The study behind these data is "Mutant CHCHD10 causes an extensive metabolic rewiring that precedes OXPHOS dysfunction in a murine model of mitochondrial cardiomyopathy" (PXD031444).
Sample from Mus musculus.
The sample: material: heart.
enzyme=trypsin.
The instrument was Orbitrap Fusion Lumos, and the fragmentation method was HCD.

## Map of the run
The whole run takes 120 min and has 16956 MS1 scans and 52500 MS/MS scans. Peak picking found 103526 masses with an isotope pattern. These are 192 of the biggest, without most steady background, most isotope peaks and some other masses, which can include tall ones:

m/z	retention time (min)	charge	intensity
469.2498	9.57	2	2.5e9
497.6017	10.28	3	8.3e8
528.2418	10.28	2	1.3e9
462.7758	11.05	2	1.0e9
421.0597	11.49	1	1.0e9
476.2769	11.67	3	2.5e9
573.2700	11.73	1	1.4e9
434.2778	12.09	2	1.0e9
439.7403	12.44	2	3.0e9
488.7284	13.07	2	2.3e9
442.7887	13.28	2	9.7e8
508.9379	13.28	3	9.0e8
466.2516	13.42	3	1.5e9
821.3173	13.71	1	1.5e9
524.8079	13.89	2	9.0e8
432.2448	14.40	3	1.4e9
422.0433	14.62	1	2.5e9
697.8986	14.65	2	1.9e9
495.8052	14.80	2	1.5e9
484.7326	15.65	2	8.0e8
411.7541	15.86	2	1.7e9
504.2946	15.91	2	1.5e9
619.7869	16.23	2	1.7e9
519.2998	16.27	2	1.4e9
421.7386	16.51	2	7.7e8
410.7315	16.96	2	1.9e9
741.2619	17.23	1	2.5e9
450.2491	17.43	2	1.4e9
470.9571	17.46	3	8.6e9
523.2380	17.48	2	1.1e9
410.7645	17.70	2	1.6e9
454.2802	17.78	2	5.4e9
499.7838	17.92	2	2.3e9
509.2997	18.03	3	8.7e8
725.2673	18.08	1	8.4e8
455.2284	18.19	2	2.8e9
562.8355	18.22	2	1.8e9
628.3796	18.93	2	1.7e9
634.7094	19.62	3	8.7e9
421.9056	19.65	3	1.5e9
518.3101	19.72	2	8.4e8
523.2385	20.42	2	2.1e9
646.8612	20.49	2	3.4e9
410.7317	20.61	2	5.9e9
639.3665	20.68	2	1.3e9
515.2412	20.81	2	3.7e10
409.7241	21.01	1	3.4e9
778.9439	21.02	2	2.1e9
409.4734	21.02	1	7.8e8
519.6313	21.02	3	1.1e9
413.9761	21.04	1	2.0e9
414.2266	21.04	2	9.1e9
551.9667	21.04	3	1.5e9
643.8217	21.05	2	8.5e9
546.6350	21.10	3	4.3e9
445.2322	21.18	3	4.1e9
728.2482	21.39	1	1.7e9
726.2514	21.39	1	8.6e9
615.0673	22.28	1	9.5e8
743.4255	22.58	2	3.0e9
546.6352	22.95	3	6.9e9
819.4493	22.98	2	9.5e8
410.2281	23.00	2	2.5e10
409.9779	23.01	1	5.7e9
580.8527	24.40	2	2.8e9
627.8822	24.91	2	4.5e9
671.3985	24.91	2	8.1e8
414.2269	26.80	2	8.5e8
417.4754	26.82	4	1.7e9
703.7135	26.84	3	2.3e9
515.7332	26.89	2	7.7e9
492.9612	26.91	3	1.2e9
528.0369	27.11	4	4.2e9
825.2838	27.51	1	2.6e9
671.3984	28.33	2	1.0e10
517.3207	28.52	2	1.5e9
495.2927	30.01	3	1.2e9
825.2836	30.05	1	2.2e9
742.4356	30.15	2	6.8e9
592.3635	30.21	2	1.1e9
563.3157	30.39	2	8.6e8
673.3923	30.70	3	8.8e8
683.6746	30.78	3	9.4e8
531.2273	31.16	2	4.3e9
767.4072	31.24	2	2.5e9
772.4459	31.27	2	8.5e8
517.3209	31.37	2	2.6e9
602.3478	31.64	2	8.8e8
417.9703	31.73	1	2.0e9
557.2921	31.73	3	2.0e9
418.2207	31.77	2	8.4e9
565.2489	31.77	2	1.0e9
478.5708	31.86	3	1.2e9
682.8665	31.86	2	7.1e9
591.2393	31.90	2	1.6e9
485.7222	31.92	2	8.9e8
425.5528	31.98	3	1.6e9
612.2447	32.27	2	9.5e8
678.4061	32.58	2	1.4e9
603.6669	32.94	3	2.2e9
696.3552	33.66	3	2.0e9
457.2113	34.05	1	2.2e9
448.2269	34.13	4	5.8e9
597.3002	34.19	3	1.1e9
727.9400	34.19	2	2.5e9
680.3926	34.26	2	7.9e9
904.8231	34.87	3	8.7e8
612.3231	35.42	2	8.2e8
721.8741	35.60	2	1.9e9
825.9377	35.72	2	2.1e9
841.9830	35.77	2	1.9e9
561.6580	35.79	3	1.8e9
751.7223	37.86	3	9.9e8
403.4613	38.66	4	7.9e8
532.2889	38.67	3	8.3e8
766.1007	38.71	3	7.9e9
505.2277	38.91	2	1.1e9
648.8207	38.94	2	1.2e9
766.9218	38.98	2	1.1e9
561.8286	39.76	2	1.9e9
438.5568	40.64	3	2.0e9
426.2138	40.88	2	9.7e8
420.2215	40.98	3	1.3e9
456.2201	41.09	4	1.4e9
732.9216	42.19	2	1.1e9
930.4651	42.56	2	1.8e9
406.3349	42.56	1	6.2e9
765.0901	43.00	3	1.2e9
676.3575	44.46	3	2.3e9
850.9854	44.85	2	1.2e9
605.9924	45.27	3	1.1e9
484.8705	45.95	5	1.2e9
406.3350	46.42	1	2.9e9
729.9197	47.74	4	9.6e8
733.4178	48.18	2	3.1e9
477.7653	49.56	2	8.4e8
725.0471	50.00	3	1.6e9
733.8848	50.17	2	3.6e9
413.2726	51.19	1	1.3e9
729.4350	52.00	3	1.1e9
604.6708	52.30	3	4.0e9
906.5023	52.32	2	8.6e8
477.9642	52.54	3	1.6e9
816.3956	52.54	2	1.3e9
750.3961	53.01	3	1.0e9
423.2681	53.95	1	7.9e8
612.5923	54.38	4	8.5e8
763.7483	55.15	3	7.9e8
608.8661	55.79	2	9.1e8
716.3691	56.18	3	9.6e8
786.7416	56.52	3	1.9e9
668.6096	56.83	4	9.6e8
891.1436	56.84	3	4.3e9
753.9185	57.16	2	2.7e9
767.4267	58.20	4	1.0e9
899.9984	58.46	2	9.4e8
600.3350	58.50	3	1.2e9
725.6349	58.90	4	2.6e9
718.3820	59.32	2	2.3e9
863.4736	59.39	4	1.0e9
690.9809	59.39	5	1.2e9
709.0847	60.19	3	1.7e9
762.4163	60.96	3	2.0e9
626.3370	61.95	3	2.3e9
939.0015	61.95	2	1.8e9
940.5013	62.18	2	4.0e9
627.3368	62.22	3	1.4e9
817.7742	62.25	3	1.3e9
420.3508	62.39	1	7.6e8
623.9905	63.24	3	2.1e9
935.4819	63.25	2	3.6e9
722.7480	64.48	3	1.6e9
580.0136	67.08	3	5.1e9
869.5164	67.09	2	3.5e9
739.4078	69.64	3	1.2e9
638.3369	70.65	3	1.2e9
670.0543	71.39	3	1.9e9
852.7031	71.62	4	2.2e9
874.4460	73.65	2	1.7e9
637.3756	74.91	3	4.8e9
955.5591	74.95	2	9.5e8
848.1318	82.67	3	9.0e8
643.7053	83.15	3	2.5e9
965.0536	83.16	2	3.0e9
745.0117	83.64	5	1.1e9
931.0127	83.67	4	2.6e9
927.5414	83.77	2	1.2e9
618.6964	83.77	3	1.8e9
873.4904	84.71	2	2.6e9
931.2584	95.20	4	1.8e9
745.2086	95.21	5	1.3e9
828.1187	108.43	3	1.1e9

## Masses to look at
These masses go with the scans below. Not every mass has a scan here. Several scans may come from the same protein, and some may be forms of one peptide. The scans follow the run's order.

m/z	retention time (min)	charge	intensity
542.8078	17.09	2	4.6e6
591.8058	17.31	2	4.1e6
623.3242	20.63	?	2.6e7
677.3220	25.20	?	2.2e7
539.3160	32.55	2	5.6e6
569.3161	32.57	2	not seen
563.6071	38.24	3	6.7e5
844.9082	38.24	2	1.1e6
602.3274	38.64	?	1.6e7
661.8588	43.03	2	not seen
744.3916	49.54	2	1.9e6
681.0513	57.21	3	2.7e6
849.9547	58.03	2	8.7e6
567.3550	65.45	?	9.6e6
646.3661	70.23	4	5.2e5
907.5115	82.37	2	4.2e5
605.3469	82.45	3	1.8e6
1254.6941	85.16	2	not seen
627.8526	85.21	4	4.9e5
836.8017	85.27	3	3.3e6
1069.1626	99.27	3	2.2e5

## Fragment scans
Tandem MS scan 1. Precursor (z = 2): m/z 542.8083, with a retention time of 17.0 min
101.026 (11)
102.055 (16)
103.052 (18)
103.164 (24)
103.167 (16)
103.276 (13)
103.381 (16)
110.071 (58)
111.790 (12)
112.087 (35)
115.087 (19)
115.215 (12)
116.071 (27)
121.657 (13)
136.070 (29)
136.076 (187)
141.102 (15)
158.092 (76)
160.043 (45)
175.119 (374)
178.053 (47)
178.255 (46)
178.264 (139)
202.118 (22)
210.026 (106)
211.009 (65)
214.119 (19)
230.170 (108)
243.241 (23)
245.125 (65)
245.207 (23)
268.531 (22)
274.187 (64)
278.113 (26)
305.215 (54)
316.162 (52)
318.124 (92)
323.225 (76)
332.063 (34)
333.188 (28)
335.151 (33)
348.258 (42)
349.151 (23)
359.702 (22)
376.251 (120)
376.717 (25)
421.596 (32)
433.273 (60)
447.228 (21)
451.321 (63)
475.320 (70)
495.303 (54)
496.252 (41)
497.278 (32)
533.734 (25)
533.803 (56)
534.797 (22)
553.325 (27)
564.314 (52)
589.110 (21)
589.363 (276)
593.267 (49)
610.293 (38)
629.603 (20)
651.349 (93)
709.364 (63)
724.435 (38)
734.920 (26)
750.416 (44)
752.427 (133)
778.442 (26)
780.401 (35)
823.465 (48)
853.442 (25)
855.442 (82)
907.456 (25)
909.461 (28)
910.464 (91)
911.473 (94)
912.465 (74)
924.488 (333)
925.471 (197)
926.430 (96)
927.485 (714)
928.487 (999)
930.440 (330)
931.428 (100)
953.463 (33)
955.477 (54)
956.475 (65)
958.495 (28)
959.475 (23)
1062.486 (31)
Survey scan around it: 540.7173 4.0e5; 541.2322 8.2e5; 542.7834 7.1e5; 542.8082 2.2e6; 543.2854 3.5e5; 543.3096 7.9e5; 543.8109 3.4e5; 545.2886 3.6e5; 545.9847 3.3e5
Ranked matches: {"[+304.2071]-AVNYASR": 0.99}
Source protein: Inter alpha-trypsin inhibitor, heavy chain 4 (Itih4, A6X935)
Matched peaks: 112.087 immonium R-NH3 | 136.076 immonium Y | 158.092 y(1)-NH3 | 175.119 y(1) | 245.125 y(2)-NH3 | 305.215 whole tag | 316.162 y(3)-NH3 | 333.188 y(3) | 348.258 a(1) | 349.151 internal-NYA | 376.251 b(1) | 475.320 b(2) | 496.252 y(4) | 533.803 precursor-H2O(2+) | 589.363 b(3) | 593.267 y(5)-NH3 | 610.293 y(5) | 709.364 y(6) | 724.435 a(4) | 752.427 b(4) | 823.465 b(5)

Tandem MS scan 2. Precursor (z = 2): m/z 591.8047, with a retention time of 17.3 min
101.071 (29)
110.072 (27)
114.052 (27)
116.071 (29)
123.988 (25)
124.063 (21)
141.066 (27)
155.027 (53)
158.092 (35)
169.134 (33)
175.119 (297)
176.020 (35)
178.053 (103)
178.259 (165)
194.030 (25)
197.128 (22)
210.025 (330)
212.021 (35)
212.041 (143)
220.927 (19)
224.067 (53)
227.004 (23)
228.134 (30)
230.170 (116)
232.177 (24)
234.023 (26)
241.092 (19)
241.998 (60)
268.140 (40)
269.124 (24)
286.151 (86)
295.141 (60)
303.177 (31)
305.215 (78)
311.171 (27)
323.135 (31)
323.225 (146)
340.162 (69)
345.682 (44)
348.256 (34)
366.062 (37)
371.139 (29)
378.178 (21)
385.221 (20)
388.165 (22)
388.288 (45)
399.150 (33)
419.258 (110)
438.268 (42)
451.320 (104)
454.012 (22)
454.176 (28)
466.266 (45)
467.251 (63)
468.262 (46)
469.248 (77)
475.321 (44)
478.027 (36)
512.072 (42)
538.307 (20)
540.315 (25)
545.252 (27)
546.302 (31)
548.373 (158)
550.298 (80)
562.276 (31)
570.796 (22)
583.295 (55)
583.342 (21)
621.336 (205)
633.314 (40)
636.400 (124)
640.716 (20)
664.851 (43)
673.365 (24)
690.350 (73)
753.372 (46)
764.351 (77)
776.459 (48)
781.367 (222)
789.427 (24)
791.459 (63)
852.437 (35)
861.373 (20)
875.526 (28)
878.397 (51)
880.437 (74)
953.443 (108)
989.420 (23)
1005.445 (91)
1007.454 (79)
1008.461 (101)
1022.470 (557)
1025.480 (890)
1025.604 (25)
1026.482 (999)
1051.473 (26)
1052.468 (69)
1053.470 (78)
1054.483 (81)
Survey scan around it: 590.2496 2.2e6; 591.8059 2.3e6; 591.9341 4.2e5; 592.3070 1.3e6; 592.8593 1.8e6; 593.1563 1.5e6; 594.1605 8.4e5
Ranked matches: {"[+304.2071]-NMAC[+57.0215]VQR": 0.99}
Source protein: Transgelin-2 (Tagln2, Q9WVA4)
Matched peaks: 101.071 immonium Q | 158.092 y(1)-NH3 | 175.119 y(1) | 286.151 y(2)-NH3 | 303.177 y(2) | 305.215 whole tag | 385.221 y(3)-NH3 | 419.258 b(1) | 545.252 y(4)-NH3 | 550.298 b(2) | 562.276 y(4) | 583.295 precursor-NH3(2+) | 621.336 b(3) | 633.314 y(5) | 753.372 a(4) | 764.351 y(6) | 781.367 b(4) | 852.437 a(5) | 880.437 b(5)

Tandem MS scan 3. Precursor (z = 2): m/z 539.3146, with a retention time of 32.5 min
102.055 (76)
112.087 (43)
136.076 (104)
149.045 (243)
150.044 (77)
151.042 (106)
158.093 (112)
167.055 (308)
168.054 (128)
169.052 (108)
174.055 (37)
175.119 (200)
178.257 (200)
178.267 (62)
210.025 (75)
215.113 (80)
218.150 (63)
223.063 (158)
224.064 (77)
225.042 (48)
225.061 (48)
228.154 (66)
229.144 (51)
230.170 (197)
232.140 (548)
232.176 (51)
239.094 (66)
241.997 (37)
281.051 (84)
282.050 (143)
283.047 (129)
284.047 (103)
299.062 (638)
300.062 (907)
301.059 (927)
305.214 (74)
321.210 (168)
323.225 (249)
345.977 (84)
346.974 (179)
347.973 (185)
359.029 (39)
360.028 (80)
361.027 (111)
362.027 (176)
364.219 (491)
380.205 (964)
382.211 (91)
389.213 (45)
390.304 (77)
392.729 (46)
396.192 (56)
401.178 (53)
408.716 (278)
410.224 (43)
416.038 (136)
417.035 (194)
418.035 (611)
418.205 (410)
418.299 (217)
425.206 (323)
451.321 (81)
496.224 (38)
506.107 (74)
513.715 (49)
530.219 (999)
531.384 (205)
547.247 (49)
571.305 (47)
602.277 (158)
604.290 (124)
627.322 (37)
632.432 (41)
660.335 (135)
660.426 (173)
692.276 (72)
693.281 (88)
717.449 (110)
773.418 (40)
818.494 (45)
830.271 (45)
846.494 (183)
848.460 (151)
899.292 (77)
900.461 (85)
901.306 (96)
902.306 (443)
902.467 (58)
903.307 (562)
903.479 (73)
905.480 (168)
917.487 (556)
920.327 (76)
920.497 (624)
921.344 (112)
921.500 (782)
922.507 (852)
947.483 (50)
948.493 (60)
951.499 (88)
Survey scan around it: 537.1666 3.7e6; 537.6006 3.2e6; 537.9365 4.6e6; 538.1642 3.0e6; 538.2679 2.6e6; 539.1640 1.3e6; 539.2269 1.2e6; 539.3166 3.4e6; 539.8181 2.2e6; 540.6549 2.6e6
Ranked matches: {"[+304.2071]-LLEGEGR": 0.98}
Source protein: FAST kinase domain-containing protein 2, mitochondrial (Fastkd2, Q922E6)
Matched peaks: 102.055 immonium E | 112.087 immonium R-NH3 | 158.093 y(1)-NH3 | 175.119 y(1) | 215.113 y(2)-NH3 | 232.140 y(2) | 305.214 whole tag | 390.304 a(1) | 401.178 y(4)-NH3 | 418.205 y(4) | 418.299 b(1) | 530.219 y(5)-NH3 | 531.384 b(2) | 547.247 y(5) | 632.432 a(3) | 660.335 y(6) | 660.426 b(3) | 717.449 b(4) | 818.494 a(5) | 846.494 b(5)

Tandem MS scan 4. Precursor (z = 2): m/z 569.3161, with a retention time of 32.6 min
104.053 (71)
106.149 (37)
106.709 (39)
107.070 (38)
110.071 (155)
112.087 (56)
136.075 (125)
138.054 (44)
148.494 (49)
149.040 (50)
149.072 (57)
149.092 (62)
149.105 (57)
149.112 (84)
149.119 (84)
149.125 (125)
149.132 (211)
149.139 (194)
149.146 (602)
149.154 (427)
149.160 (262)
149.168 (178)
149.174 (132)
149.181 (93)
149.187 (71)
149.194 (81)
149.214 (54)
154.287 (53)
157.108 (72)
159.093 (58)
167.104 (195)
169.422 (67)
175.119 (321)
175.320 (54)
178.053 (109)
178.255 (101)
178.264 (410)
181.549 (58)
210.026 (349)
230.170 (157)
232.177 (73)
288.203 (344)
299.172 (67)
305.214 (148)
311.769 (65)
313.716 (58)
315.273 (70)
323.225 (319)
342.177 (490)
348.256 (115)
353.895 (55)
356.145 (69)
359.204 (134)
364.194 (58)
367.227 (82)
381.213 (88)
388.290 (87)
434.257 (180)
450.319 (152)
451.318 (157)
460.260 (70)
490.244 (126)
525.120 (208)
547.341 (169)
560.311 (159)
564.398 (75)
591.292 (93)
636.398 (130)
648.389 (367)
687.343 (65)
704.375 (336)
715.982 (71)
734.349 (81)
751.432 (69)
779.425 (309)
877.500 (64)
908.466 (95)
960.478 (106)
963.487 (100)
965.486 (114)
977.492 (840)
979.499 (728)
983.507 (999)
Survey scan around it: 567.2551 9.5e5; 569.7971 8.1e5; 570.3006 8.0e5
Ranked matches: {"[+304.2071]-EITMPSR": 0.98}
Source protein: Myocardial zonula adherens protein (Myzap, Q3UIJ9)
Matched peaks: 104.053 immonium M | 112.087 immonium R-NH3 | 157.108 y(1)-H2O | 175.119 y(1) | 305.214 whole tag | 342.177 y(3)-NH3 | 359.204 y(3) | 434.257 b(1) | 490.244 y(4) | 547.341 b(2) | 560.311 precursor-H2O(2+) | 591.292 y(5) | 648.389 b(3) | 687.343 y(6)-NH3 | 704.375 y(6) | 751.432 a(4) | 779.425 b(4)

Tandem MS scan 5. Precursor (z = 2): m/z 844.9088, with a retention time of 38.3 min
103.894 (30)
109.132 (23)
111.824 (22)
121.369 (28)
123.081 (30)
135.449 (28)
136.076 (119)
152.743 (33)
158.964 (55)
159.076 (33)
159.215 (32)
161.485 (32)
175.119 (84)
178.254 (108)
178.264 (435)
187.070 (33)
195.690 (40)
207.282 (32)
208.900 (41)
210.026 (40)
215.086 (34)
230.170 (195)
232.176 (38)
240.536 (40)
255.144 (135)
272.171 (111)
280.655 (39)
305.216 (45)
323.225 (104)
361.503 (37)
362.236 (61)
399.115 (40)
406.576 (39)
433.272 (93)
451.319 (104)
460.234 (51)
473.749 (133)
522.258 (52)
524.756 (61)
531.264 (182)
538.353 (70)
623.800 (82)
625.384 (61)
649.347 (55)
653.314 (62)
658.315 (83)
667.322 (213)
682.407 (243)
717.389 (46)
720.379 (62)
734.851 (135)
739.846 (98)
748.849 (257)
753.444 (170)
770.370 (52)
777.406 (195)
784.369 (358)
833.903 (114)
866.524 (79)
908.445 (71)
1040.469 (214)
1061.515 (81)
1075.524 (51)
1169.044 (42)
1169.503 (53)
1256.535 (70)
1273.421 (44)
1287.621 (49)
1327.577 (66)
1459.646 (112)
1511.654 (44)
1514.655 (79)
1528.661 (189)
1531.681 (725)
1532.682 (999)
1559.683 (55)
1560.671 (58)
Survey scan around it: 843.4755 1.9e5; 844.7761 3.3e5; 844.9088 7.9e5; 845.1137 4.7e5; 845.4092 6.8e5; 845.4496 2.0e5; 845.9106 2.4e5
Ranked matches: {"[+304.2071]-GASQ[+0.9840]AGMTGYGMPR": 0.99}
Source protein: Transgelin-2 (Tagln2, Q9WVA4) (or a close relative)
Matched peaks: 136.076 immonium Y | 175.119 y(1) | 255.144 y(2)-NH3 | 272.171 y(2) | 305.216 whole tag | 362.236 b(1) | 433.272 b(2) | 460.234 y(4) | 649.347 b(4) | 720.379 b(5) | 777.406 b(6) | 908.445 b(7) | 1040.469 y(10) | 1169.503 y(11) | 1256.535 y(12) | 1327.577 y(13)

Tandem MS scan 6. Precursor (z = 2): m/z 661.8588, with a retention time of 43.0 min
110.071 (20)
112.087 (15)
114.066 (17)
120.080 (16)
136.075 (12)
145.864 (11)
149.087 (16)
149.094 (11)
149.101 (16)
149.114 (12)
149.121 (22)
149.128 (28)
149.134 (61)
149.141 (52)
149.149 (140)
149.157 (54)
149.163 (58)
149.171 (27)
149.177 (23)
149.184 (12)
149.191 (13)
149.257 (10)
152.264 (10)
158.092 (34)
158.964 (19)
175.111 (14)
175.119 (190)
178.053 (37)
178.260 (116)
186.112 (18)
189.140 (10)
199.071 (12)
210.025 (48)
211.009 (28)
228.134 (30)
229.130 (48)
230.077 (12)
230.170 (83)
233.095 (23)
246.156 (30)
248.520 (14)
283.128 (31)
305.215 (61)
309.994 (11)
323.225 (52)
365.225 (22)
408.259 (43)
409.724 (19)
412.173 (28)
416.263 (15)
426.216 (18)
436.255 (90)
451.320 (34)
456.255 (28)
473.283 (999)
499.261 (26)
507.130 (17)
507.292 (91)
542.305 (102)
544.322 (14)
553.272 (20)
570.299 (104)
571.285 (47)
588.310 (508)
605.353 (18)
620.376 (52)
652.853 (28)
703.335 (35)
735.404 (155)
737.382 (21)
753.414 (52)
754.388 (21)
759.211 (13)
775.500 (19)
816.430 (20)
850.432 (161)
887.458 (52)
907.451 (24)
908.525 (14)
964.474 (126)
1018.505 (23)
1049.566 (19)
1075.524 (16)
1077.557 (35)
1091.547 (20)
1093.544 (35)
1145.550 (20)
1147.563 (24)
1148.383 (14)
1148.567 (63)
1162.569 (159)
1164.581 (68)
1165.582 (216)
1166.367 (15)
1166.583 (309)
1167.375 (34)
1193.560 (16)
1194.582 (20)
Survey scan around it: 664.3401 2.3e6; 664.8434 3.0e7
Ranked matches: {"[+304.2071]-MALDN[+0.9840]GGLAR": 0.99}
Source protein: Inter alpha-trypsin inhibitor, heavy chain 4 (Itih4, A6X935)
Matched peaks: 112.087 immonium R-NH3 | 158.092 y(1)-NH3 | 175.119 y(1) | 228.134 internal-GGL | 229.130 y(2)-NH3 | 230.077 internal-N[+0.9840]GG | 246.156 y(2) | 305.215 whole tag | 408.259 a(1) | 416.263 y(4) | 436.255 b(1) | 456.255 y(5)-NH3 | 473.283 y(5) | 507.292 b(2) | 571.285 y(6)-NH3 | 588.310 y(6) | 620.376 b(3) | 652.853 precursor-H2O(2+) | 703.335 y(7) | 735.404 b(4) | 850.432 b(5) | 887.458 y(9) | 907.451 b(6) | 964.474 b(7) | 1049.566 a(8) | 1077.557 b(8)

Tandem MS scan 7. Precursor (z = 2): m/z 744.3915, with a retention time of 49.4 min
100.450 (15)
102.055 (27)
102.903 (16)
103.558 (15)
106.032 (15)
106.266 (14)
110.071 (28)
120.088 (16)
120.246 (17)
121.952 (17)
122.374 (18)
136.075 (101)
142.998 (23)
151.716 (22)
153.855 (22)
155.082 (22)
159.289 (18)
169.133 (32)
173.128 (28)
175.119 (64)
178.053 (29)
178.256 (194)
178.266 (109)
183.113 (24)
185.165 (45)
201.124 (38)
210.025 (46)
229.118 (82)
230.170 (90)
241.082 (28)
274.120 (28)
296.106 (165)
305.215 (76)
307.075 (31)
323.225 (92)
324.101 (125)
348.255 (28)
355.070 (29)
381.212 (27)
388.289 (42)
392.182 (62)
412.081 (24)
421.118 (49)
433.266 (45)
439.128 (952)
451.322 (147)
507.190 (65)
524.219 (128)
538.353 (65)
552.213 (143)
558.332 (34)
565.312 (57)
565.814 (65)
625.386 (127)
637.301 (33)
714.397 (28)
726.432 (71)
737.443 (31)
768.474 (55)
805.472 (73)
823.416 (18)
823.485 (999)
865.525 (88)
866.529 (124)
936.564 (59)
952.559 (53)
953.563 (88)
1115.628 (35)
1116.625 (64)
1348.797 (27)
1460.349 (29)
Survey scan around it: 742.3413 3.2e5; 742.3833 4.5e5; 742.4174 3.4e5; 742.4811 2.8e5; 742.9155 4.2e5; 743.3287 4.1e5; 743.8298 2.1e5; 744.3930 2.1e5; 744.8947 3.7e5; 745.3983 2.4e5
Ranked matches: {"C[+57.0215]YDLIPTSSK[+304.2071]": 0.99}
Source protein: 5'-AMP-activated protein kinase subunit gamma-1 (Prkag1, O54950)
Matched peaks: 136.075 immonium Y | 201.124 internal-DL-CO | 229.118 internal-DL | 296.106 a(2) | 305.215 whole tag | 324.101 b(2) | 392.182 internal-YDL | 421.118 b(3)-H2O | 439.128 b(3) | 451.322 y(1) | 524.219 a(4) | 538.353 y(2) | 552.213 b(4) | 625.386 y(3) | 726.432 y(4) | 805.472 y(5)-H2O | 823.485 y(5) | 936.564 y(6)

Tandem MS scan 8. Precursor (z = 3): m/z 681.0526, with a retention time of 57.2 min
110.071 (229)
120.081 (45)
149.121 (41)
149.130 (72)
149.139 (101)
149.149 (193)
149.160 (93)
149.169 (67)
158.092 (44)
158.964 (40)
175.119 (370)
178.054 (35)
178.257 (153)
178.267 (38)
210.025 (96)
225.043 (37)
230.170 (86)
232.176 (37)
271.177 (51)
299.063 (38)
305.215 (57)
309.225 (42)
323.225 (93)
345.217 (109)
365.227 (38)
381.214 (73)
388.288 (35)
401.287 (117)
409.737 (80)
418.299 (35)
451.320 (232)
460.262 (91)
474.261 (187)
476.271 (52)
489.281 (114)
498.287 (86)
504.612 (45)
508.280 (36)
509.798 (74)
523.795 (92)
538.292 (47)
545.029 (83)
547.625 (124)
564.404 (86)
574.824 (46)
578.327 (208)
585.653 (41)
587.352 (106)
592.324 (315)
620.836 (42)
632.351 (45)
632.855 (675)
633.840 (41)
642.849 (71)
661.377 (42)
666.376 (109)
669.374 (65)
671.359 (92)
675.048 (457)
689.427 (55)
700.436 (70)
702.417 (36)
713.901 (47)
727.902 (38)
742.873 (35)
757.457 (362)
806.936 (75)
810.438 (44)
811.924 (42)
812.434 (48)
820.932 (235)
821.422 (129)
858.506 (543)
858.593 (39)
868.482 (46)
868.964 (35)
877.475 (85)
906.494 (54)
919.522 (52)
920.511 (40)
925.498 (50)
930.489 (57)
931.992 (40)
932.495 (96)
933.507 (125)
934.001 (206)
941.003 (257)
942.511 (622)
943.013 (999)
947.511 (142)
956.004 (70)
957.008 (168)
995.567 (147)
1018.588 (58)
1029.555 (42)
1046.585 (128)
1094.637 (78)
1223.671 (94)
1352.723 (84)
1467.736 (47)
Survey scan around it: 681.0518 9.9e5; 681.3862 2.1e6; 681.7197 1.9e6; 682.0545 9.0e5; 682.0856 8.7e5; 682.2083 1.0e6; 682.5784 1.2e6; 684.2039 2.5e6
Ranked matches: {"[+304.2071]-LRDEEVHTGLGELLR": 0.99}
Source protein: Serpin H1 (Serpinh1, P19324)
Matched peaks: 110.071 immonium H | 158.092 y(1)-NH3 | 175.119 y(1) | 271.177 y(2)-NH3 | 305.215 whole tag | 345.217 b(3)(2+) | 401.287 y(3) | 409.737 b(4)(2+) | 418.299 b(1) | 474.261 b(5)(2+) | 489.281 y(9)-H2O(2+) | 498.287 y(9)(2+) | 523.795 b(6)(2+) | 587.352 y(5) | 592.324 b(7)(2+) | 633.840 b(8)-H2O(2+) | 642.849 b(8)(2+) | 671.359 b(9)(2+) | 675.048 precursor-H2O(3+) | 689.427 b(3) | 700.436 y(6) | 727.902 b(10)(2+) | 757.457 y(7) | 811.924 b(12)-H2O(2+) | 812.434 y(14)(2+) | 820.932 b(12)(2+) | 858.506 y(8) | 868.964 b(13)-NH3(2+) | 877.475 b(13)(2+) | 919.522 a(5) | 925.498 b(14)-NH3(2+) | 930.489 b(5)-NH3 | 947.511 b(5) | 995.567 y(9) | 1018.588 a(6) | 1029.555 b(6)-NH3 | 1046.585 b(6) | 1094.637 y(10) | 1223.671 y(11) | 1352.723 y(12) | 1467.736 y(13)

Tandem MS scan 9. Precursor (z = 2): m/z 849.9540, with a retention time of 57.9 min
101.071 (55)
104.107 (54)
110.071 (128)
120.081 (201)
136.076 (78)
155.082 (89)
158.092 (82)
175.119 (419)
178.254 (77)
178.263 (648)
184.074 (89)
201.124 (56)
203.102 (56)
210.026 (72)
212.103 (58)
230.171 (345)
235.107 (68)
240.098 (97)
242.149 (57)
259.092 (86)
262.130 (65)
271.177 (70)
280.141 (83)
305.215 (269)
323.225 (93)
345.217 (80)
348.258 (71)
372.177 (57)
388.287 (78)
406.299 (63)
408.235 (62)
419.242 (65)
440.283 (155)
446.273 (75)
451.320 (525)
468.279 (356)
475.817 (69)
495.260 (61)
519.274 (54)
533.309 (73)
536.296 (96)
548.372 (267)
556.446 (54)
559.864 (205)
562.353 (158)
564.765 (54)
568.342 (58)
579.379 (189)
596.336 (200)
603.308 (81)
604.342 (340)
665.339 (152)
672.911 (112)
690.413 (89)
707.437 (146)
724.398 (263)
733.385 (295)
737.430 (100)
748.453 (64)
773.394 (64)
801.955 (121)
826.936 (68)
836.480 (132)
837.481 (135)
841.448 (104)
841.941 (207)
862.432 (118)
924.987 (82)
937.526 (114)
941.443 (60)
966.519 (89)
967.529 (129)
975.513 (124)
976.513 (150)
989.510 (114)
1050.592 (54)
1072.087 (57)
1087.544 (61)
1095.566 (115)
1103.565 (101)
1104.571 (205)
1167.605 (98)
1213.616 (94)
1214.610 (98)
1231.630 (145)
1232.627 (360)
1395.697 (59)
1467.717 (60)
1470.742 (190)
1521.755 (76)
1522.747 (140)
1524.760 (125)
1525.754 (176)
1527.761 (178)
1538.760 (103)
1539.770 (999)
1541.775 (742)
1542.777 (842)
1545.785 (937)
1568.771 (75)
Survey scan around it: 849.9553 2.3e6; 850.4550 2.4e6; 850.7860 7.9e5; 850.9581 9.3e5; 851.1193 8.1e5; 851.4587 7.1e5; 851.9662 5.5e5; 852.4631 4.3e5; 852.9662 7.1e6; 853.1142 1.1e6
Ranked matches: {"[+304.2071]-YQQLEEASASLR": 0.99}
Source protein: Myocardial zonula adherens protein (Myzap, Q3UIJ9)
Matched peaks: 101.071 immonium Q | 136.076 immonium Y | 158.092 y(1)-NH3 | 175.119 y(1) | 271.177 y(2)-NH3 | 305.215 whole tag | 372.177 internal-LEE | 440.283 a(1) | 446.273 y(4) | 468.279 b(1) | 533.309 y(5) | 568.342 a(2) | 596.336 b(2) | 604.342 y(6) | 724.398 b(3) | 733.385 y(7) | 837.481 b(4) | 841.448 precursor-NH3(2+) | 862.432 y(8) | 966.519 b(5) | 975.513 y(9) | 976.513 y(9) M+1 | 1095.566 b(6) | 1103.565 y(10) | 1213.616 y(11)-H2O | 1214.610 y(11)-NH3 | 1231.630 y(11)

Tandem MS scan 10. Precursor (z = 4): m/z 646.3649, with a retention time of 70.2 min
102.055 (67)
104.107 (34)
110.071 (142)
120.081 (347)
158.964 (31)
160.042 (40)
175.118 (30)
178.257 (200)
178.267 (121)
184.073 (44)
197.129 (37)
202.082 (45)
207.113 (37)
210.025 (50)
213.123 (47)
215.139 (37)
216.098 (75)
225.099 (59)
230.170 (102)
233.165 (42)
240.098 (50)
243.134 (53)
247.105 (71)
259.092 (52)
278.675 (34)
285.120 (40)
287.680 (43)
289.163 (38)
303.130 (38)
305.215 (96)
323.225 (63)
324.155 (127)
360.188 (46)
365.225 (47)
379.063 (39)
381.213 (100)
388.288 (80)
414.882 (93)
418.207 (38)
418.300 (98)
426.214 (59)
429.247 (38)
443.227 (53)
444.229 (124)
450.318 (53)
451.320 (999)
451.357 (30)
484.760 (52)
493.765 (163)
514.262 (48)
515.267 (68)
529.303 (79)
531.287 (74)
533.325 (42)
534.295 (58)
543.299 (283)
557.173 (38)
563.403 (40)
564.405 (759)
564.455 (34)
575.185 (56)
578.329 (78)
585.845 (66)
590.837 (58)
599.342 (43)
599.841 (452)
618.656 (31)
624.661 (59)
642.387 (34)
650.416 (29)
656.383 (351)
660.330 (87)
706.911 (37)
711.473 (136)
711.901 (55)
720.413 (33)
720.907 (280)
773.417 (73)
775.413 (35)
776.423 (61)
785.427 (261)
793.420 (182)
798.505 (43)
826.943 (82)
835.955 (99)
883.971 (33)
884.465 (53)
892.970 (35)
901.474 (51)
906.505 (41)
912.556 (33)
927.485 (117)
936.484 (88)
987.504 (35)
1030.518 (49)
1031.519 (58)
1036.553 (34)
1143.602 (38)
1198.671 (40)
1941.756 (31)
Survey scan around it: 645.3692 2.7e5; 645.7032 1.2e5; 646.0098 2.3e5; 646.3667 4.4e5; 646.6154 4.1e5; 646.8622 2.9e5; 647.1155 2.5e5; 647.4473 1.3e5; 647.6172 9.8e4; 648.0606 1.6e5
Ranked matches: {"HSAEK[+304.2071]EVLLEETNSFLK[+304.2071]": 0.99}
Source protein: Myocardial zonula adherens protein (Myzap, Q3UIJ9)
Matched peaks: 102.055 immonium E | 110.071 immonium H | 120.081 immonium F | 184.073 internal-NS-H2O | 202.082 internal-NS | 215.139 internal-LE-CO | 216.098 internal-TN | 225.099 b(2) | 243.134 internal-LE | 259.092 internal-EE | 285.120 internal-TNS-H2O | 303.130 internal-TNS | 305.215 whole tag | 429.247 b(5)(2+) | 451.320 y(1) | 484.760 b(6)-H2O(2+) | 493.765 b(6)(2+) | 534.295 b(7)-H2O(2+) | 543.299 b(7)(2+) | 564.405 y(2) | 590.837 b(8)-H2O(2+) | 599.841 b(8)(2+) | 624.661 b(14)(3+) | 656.383 b(9)(2+) | 711.473 y(3) | 711.901 b(10)-H2O(2+) | 720.907 b(10)(2+) | 776.423 b(11)-H2O(2+) | 785.427 b(11)(2+) | 798.505 y(4) | 826.943 b(12)-H2O(2+) | 835.955 b(12)(2+) | 883.971 b(13)-H2O(2+) | 884.465 b(13)-NH3(2+) | 892.970 b(13)(2+) | 912.556 y(5) | 927.485 b(14)-H2O(2+) | 936.484 b(14)(2+) | 1198.671 b(8)

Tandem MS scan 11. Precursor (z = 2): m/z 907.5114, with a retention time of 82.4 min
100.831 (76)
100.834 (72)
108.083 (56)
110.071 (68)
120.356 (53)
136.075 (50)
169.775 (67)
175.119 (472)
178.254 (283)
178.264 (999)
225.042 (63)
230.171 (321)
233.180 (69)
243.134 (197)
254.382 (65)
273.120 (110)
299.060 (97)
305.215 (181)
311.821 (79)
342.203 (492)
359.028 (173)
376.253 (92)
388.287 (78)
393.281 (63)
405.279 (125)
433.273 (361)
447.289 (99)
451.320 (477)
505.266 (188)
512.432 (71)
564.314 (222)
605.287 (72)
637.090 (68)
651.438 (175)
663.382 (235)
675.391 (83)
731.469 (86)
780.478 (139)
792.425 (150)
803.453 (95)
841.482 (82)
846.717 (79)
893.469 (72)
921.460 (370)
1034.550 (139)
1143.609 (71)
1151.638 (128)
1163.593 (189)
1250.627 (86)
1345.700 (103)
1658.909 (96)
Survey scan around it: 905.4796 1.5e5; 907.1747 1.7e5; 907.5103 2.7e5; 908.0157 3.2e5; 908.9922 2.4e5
Ranked matches: {"[+304.2071]-QMVEEIESLK[+304.2071]": 0.90}
Source protein: Myocardial zonula adherens protein (Myzap, Q3UIJ9)
Matched peaks: 305.215 whole tag | 405.279 a(1) | 433.273 b(1) | 447.289 y(5)(2+) | 451.320 y(1) | 564.314 b(2) | 651.438 y(3) | 663.382 b(3) | 780.478 y(4) | 792.425 b(4) | 893.469 a(5) | 921.460 b(5) | 1034.550 b(6) | 1151.638 y(7) | 1163.593 b(7) | 1250.627 b(8) | 1345.700 b(9)-H2O

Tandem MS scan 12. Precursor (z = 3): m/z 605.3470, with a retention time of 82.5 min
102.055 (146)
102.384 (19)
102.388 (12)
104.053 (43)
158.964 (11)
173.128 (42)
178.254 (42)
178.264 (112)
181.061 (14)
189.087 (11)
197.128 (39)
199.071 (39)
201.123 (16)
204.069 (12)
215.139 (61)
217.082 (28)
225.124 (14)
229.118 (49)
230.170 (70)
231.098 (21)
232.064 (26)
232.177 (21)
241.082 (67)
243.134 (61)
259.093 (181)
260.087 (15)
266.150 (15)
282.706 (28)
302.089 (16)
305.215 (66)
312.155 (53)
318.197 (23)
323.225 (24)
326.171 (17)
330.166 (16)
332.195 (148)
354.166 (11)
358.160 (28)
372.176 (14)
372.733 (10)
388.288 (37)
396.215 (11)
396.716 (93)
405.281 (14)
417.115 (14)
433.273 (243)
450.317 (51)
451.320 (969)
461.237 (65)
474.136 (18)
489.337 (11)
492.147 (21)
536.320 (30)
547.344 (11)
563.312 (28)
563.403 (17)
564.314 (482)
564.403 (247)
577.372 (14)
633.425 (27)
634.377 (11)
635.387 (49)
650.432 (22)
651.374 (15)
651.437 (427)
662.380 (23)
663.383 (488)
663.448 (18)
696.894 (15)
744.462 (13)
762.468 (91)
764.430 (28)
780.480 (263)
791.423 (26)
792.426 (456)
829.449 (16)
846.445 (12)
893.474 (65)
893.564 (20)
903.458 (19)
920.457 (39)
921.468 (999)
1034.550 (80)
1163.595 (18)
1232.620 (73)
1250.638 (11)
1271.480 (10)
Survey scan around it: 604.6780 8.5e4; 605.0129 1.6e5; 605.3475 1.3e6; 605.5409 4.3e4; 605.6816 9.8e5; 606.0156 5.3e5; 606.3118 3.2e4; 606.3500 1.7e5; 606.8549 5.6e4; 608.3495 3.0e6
The same neutral mass as scan 11, in a different charge state and at about the same time. Shared peaks include scan 11's b(4), b(5), b(6), b(7), b(8), y(1), y(3) and y(4).
Ranked matches: {"[+304.2071]-QMVEEIESLK[+304.2071]": 0.99}
Source protein: Myocardial zonula adherens protein (Myzap, Q3UIJ9)
Matched peaks: 102.055 immonium E | 104.053 immonium M | 173.128 internal-SL-CO | 189.087 internal-ES-CO | 199.071 internal-ES-H2O | 201.123 internal-SL | 215.139 internal-EI-CO | 217.082 internal-ES | 225.124 internal-EI-H2O | 229.118 internal-VE | 231.098 internal-EE-CO | 241.082 internal-EE-H2O | 243.134 internal-EI | 259.093 internal-EE | 282.706 y(2)(2+) | 305.215 whole tag | 312.155 internal-IES-H2O | 330.166 internal-IES | 354.166 internal-EEI-H2O | 358.160 internal-VEE | 372.176 internal-EEI | 405.281 a(1) | 433.273 b(1) | 451.320 y(1) | 536.320 a(2) | 564.314 b(2) | 564.403 y(2) | 633.425 y(3)-H2O | 635.387 a(3) | 651.437 y(3) | 663.383 b(3) | 762.468 y(4)-H2O | 764.430 a(4) | 780.480 y(4) | 792.426 b(4) | 893.474 a(5) | 893.564 y(5) | 903.458 b(5)-H2O | 921.468 b(5) | 1034.550 b(6) | 1163.595 b(7) | 1232.620 b(8)-H2O | 1250.638 b(8)

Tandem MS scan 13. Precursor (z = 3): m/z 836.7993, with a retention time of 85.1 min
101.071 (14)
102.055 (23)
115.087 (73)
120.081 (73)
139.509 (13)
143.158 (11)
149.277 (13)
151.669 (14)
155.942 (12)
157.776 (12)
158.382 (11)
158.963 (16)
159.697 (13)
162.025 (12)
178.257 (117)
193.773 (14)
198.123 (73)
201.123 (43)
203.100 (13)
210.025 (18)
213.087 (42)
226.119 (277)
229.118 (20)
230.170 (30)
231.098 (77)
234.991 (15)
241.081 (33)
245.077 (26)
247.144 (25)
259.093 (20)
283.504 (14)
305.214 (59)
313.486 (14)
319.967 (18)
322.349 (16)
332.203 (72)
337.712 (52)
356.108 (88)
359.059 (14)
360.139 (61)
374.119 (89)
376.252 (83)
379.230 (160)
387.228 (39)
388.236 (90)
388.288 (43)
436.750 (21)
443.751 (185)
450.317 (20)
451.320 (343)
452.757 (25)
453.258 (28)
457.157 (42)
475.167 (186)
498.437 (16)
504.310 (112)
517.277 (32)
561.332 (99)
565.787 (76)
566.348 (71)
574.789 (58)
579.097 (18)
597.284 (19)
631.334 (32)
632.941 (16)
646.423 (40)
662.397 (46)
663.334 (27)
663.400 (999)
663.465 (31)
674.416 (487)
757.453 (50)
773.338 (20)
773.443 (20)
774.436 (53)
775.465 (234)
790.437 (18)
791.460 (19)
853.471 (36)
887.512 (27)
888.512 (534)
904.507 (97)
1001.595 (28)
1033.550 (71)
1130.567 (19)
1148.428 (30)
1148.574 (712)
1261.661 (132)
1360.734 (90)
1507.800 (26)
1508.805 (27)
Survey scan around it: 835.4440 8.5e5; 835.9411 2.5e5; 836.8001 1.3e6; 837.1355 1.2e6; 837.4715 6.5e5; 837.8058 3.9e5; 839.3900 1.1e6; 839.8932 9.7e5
Ranked matches: {"[+304.2071]-AQGLTEEDIVFLPQPDK[+304.2071]": 0.99}
Source protein: Prostaglandin-H2 D-isomerase (Ptgds, O09114)
Matched peaks: 101.071 immonium Q | 102.055 immonium E | 120.081 immonium F | 198.123 internal-PQ-CO | 201.123 internal-DI-CO | 213.087 internal-PD | 226.119 internal-PQ | 229.118 internal-DI | 231.098 internal-TE | 241.081 internal-EE-H2O | 245.077 internal-ED | 247.144 internal-VF | 259.093 internal-EE | 305.214 whole tag | 332.203 y(3)(2+) | 356.108 internal-EED-H2O | 360.139 internal-TEE | 374.119 internal-EED | 376.252 b(1) | 387.228 y(4)-H2O(2+) | 451.320 y(1) | 475.167 internal-TEED | 504.310 b(2) | 561.332 b(3) | 566.348 y(2) | 646.423 a(4) | 663.400 y(3) | 674.416 b(4) | 757.453 b(5)-H2O | 773.443 y(4)-H2O | 774.436 y(4)-NH3 | 775.465 b(5) | 791.460 y(4) | 888.512 y(5) | 904.507 b(6) | 1001.595 y(6) | 1033.550 b(7) | 1130.567 b(8)-H2O | 1148.574 b(8) | 1261.661 b(9) | 1360.734 b(10) | 1507.800 b(11) | 1508.805 b(11) M+1

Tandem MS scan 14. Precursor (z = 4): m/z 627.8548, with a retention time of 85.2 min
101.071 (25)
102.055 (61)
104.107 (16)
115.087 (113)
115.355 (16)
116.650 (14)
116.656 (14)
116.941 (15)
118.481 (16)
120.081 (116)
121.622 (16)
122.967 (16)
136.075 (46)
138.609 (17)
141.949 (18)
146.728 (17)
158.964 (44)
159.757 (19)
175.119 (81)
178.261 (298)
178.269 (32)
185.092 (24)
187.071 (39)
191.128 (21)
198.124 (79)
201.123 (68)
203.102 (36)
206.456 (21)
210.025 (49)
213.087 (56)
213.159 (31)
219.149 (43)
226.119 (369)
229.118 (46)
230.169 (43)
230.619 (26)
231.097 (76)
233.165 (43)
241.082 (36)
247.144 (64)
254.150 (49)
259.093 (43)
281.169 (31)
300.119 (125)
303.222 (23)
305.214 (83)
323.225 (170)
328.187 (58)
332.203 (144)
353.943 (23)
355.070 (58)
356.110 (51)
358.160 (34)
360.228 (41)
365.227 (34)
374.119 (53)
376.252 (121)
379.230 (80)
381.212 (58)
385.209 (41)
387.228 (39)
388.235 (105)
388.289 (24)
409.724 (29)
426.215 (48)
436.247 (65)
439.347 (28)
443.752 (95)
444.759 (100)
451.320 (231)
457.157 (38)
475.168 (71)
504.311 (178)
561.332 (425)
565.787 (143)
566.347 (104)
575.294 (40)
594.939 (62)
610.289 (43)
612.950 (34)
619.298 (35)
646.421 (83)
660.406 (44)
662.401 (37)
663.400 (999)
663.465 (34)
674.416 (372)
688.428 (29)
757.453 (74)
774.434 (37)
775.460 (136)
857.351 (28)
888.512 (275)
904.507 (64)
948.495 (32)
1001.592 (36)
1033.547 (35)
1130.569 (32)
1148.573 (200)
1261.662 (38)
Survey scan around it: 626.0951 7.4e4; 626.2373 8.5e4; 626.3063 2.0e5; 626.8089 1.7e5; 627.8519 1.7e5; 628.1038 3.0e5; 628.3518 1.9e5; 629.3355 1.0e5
Same neutral mass as scan 13, in a different charge state and at about the same time. The peaks in common include scan 13's b(8), b(9), y(1), y(2), y(3), y(3)(2+), y(5) and y(6).
Ranked matches: {"[+304.2071]-AQGLTEEDIVFLPQPDK[+304.2071]": 0.99}
Source protein: Prostaglandin-H2 D-isomerase (Ptgds, O09114)
Matched peaks: 101.071 immonium Q | 102.055 immonium E | 120.081 immonium F | 185.092 internal-PD-CO | 198.124 internal-PQ-CO | 201.123 internal-DI-CO | 203.102 internal-TE-CO | 213.087 internal-PD | 213.159 internal-IV | 219.149 internal-VF-CO | 226.119 internal-PQ | 229.118 internal-DI | 231.097 internal-TE | 241.082 internal-EE-H2O | 247.144 internal-VF | 259.093 internal-EE | 305.214 whole tag | 328.187 internal-DIV | 332.203 y(3)(2+) | 356.110 internal-EED-H2O | 358.160 internal-EDI | 360.228 internal-IVF | 374.119 internal-EED | 376.252 b(1) | 387.228 y(4)-H2O(2+) | 436.247 y(5)-NH3(2+) | 444.759 y(5)(2+) | 451.320 y(1) | 475.168 internal-TEED | 504.311 b(2) | 561.332 b(3) | 566.347 y(2) | 646.421 a(4) | 663.400 y(3) | 674.416 b(4) | 757.453 b(5)-H2O | 774.434 y(4)-NH3 | 775.460 b(5) | 888.512 y(5) | 904.507 b(6) | 1001.592 y(6) | 1033.547 b(7) | 1130.569 b(8)-H2O | 1148.573 b(8) | 1261.662 b(9)

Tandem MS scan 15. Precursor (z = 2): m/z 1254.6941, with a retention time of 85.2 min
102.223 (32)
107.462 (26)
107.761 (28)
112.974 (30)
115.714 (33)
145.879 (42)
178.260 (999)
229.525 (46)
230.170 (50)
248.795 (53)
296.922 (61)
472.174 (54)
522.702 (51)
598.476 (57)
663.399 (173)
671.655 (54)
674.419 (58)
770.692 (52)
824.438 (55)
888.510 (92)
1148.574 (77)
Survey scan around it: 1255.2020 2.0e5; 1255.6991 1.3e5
The same neutral mass as scan 13, in a different charge state and at about the same time. The peaks in common include that scan's b(4), b(8), y(3) and y(5).
Ranked matches: {"[+304.2071]-AQGLTEEDIVFLPQPDK[+304.2071]": 0.90}
Source protein: Prostaglandin-H2 D-isomerase (Ptgds, O09114)
Matched peaks: 663.399 y(3) | 674.419 b(4) | 888.510 y(5) | 1148.574 b(8)

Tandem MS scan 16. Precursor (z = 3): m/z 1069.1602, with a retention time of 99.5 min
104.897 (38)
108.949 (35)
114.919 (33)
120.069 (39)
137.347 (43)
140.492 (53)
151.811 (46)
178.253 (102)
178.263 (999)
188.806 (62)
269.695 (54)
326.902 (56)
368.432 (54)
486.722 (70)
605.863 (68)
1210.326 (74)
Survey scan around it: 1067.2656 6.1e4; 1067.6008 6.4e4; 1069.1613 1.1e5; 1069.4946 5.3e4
Ranked matches: unidentified

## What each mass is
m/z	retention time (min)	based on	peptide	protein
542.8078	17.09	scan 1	[+304.2071]-AVNYASR	Itih4
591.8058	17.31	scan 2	[+304.2071]-NMAC[+57.0215]VQR	Tagln2
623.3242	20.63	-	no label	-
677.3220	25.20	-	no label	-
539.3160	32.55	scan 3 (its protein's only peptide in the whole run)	[+304.2071]-LLEGEGR	Fastkd2 (rests on one peptide)
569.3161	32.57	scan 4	[+304.2071]-EITMPSR	Myzap
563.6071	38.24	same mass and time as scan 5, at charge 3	[+304.2071]-GASQ[+0.9840]AGMTGYGMPR	Tagln2 (or a close relative)
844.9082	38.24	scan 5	[+304.2071]-GASQ[+0.9840]AGMTGYGMPR	Tagln2 (or a close relative)
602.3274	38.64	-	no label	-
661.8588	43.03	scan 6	[+304.2071]-MALDN[+0.9840]GGLAR	Itih4
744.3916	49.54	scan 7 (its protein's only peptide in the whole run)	C[+57.0215]YDLIPTSSK[+304.2071]	Prkag1 (rests on one peptide)
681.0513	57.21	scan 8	[+304.2071]-LRDEEVHTGLGELLR	Serpinh1
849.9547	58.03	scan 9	[+304.2071]-YQQLEEASASLR	Myzap
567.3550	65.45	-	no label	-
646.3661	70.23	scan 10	HSAEK[+304.2071]EVLLEETNSFLK[+304.2071]	Myzap
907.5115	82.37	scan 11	[+304.2071]-QMVEEIESLK[+304.2071]	Myzap
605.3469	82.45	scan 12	[+304.2071]-QMVEEIESLK[+304.2071]	Myzap
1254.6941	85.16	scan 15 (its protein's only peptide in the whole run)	[+304.2071]-AQGLTEEDIVFLPQPDK[+304.2071]	Ptgds (rests on one peptide)
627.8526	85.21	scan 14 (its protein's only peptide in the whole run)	[+304.2071]-AQGLTEEDIVFLPQPDK[+304.2071]	Ptgds (rests on one peptide)
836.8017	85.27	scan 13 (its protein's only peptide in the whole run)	[+304.2071]-AQGLTEEDIVFLPQPDK[+304.2071]	Ptgds (rests on one peptide)
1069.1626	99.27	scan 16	no label	-

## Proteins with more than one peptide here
- Scans 1 and 6: 2 peptides of Inter alpha-trypsin inhibitor, heavy chain 4 (Itih4, A6X935). These scans cover residues 337-343 and 429-438 of its 942 residues.
- Scans 2 and 5: 2 peptides of Transgelin-2 (Tagln2, Q9WVA4). These scans cover residues 121-127 and 183-196 of its 199 residues. 1 of the peptides could also come from a close relative.
- Scans 4, 9, 10, 11 and 12: 4 peptides of Myocardial zonula adherens protein (Myzap, Q3UIJ9). These scans cover residues 260-276, 339-350, 369-378 and 442-448 of its 466 residues.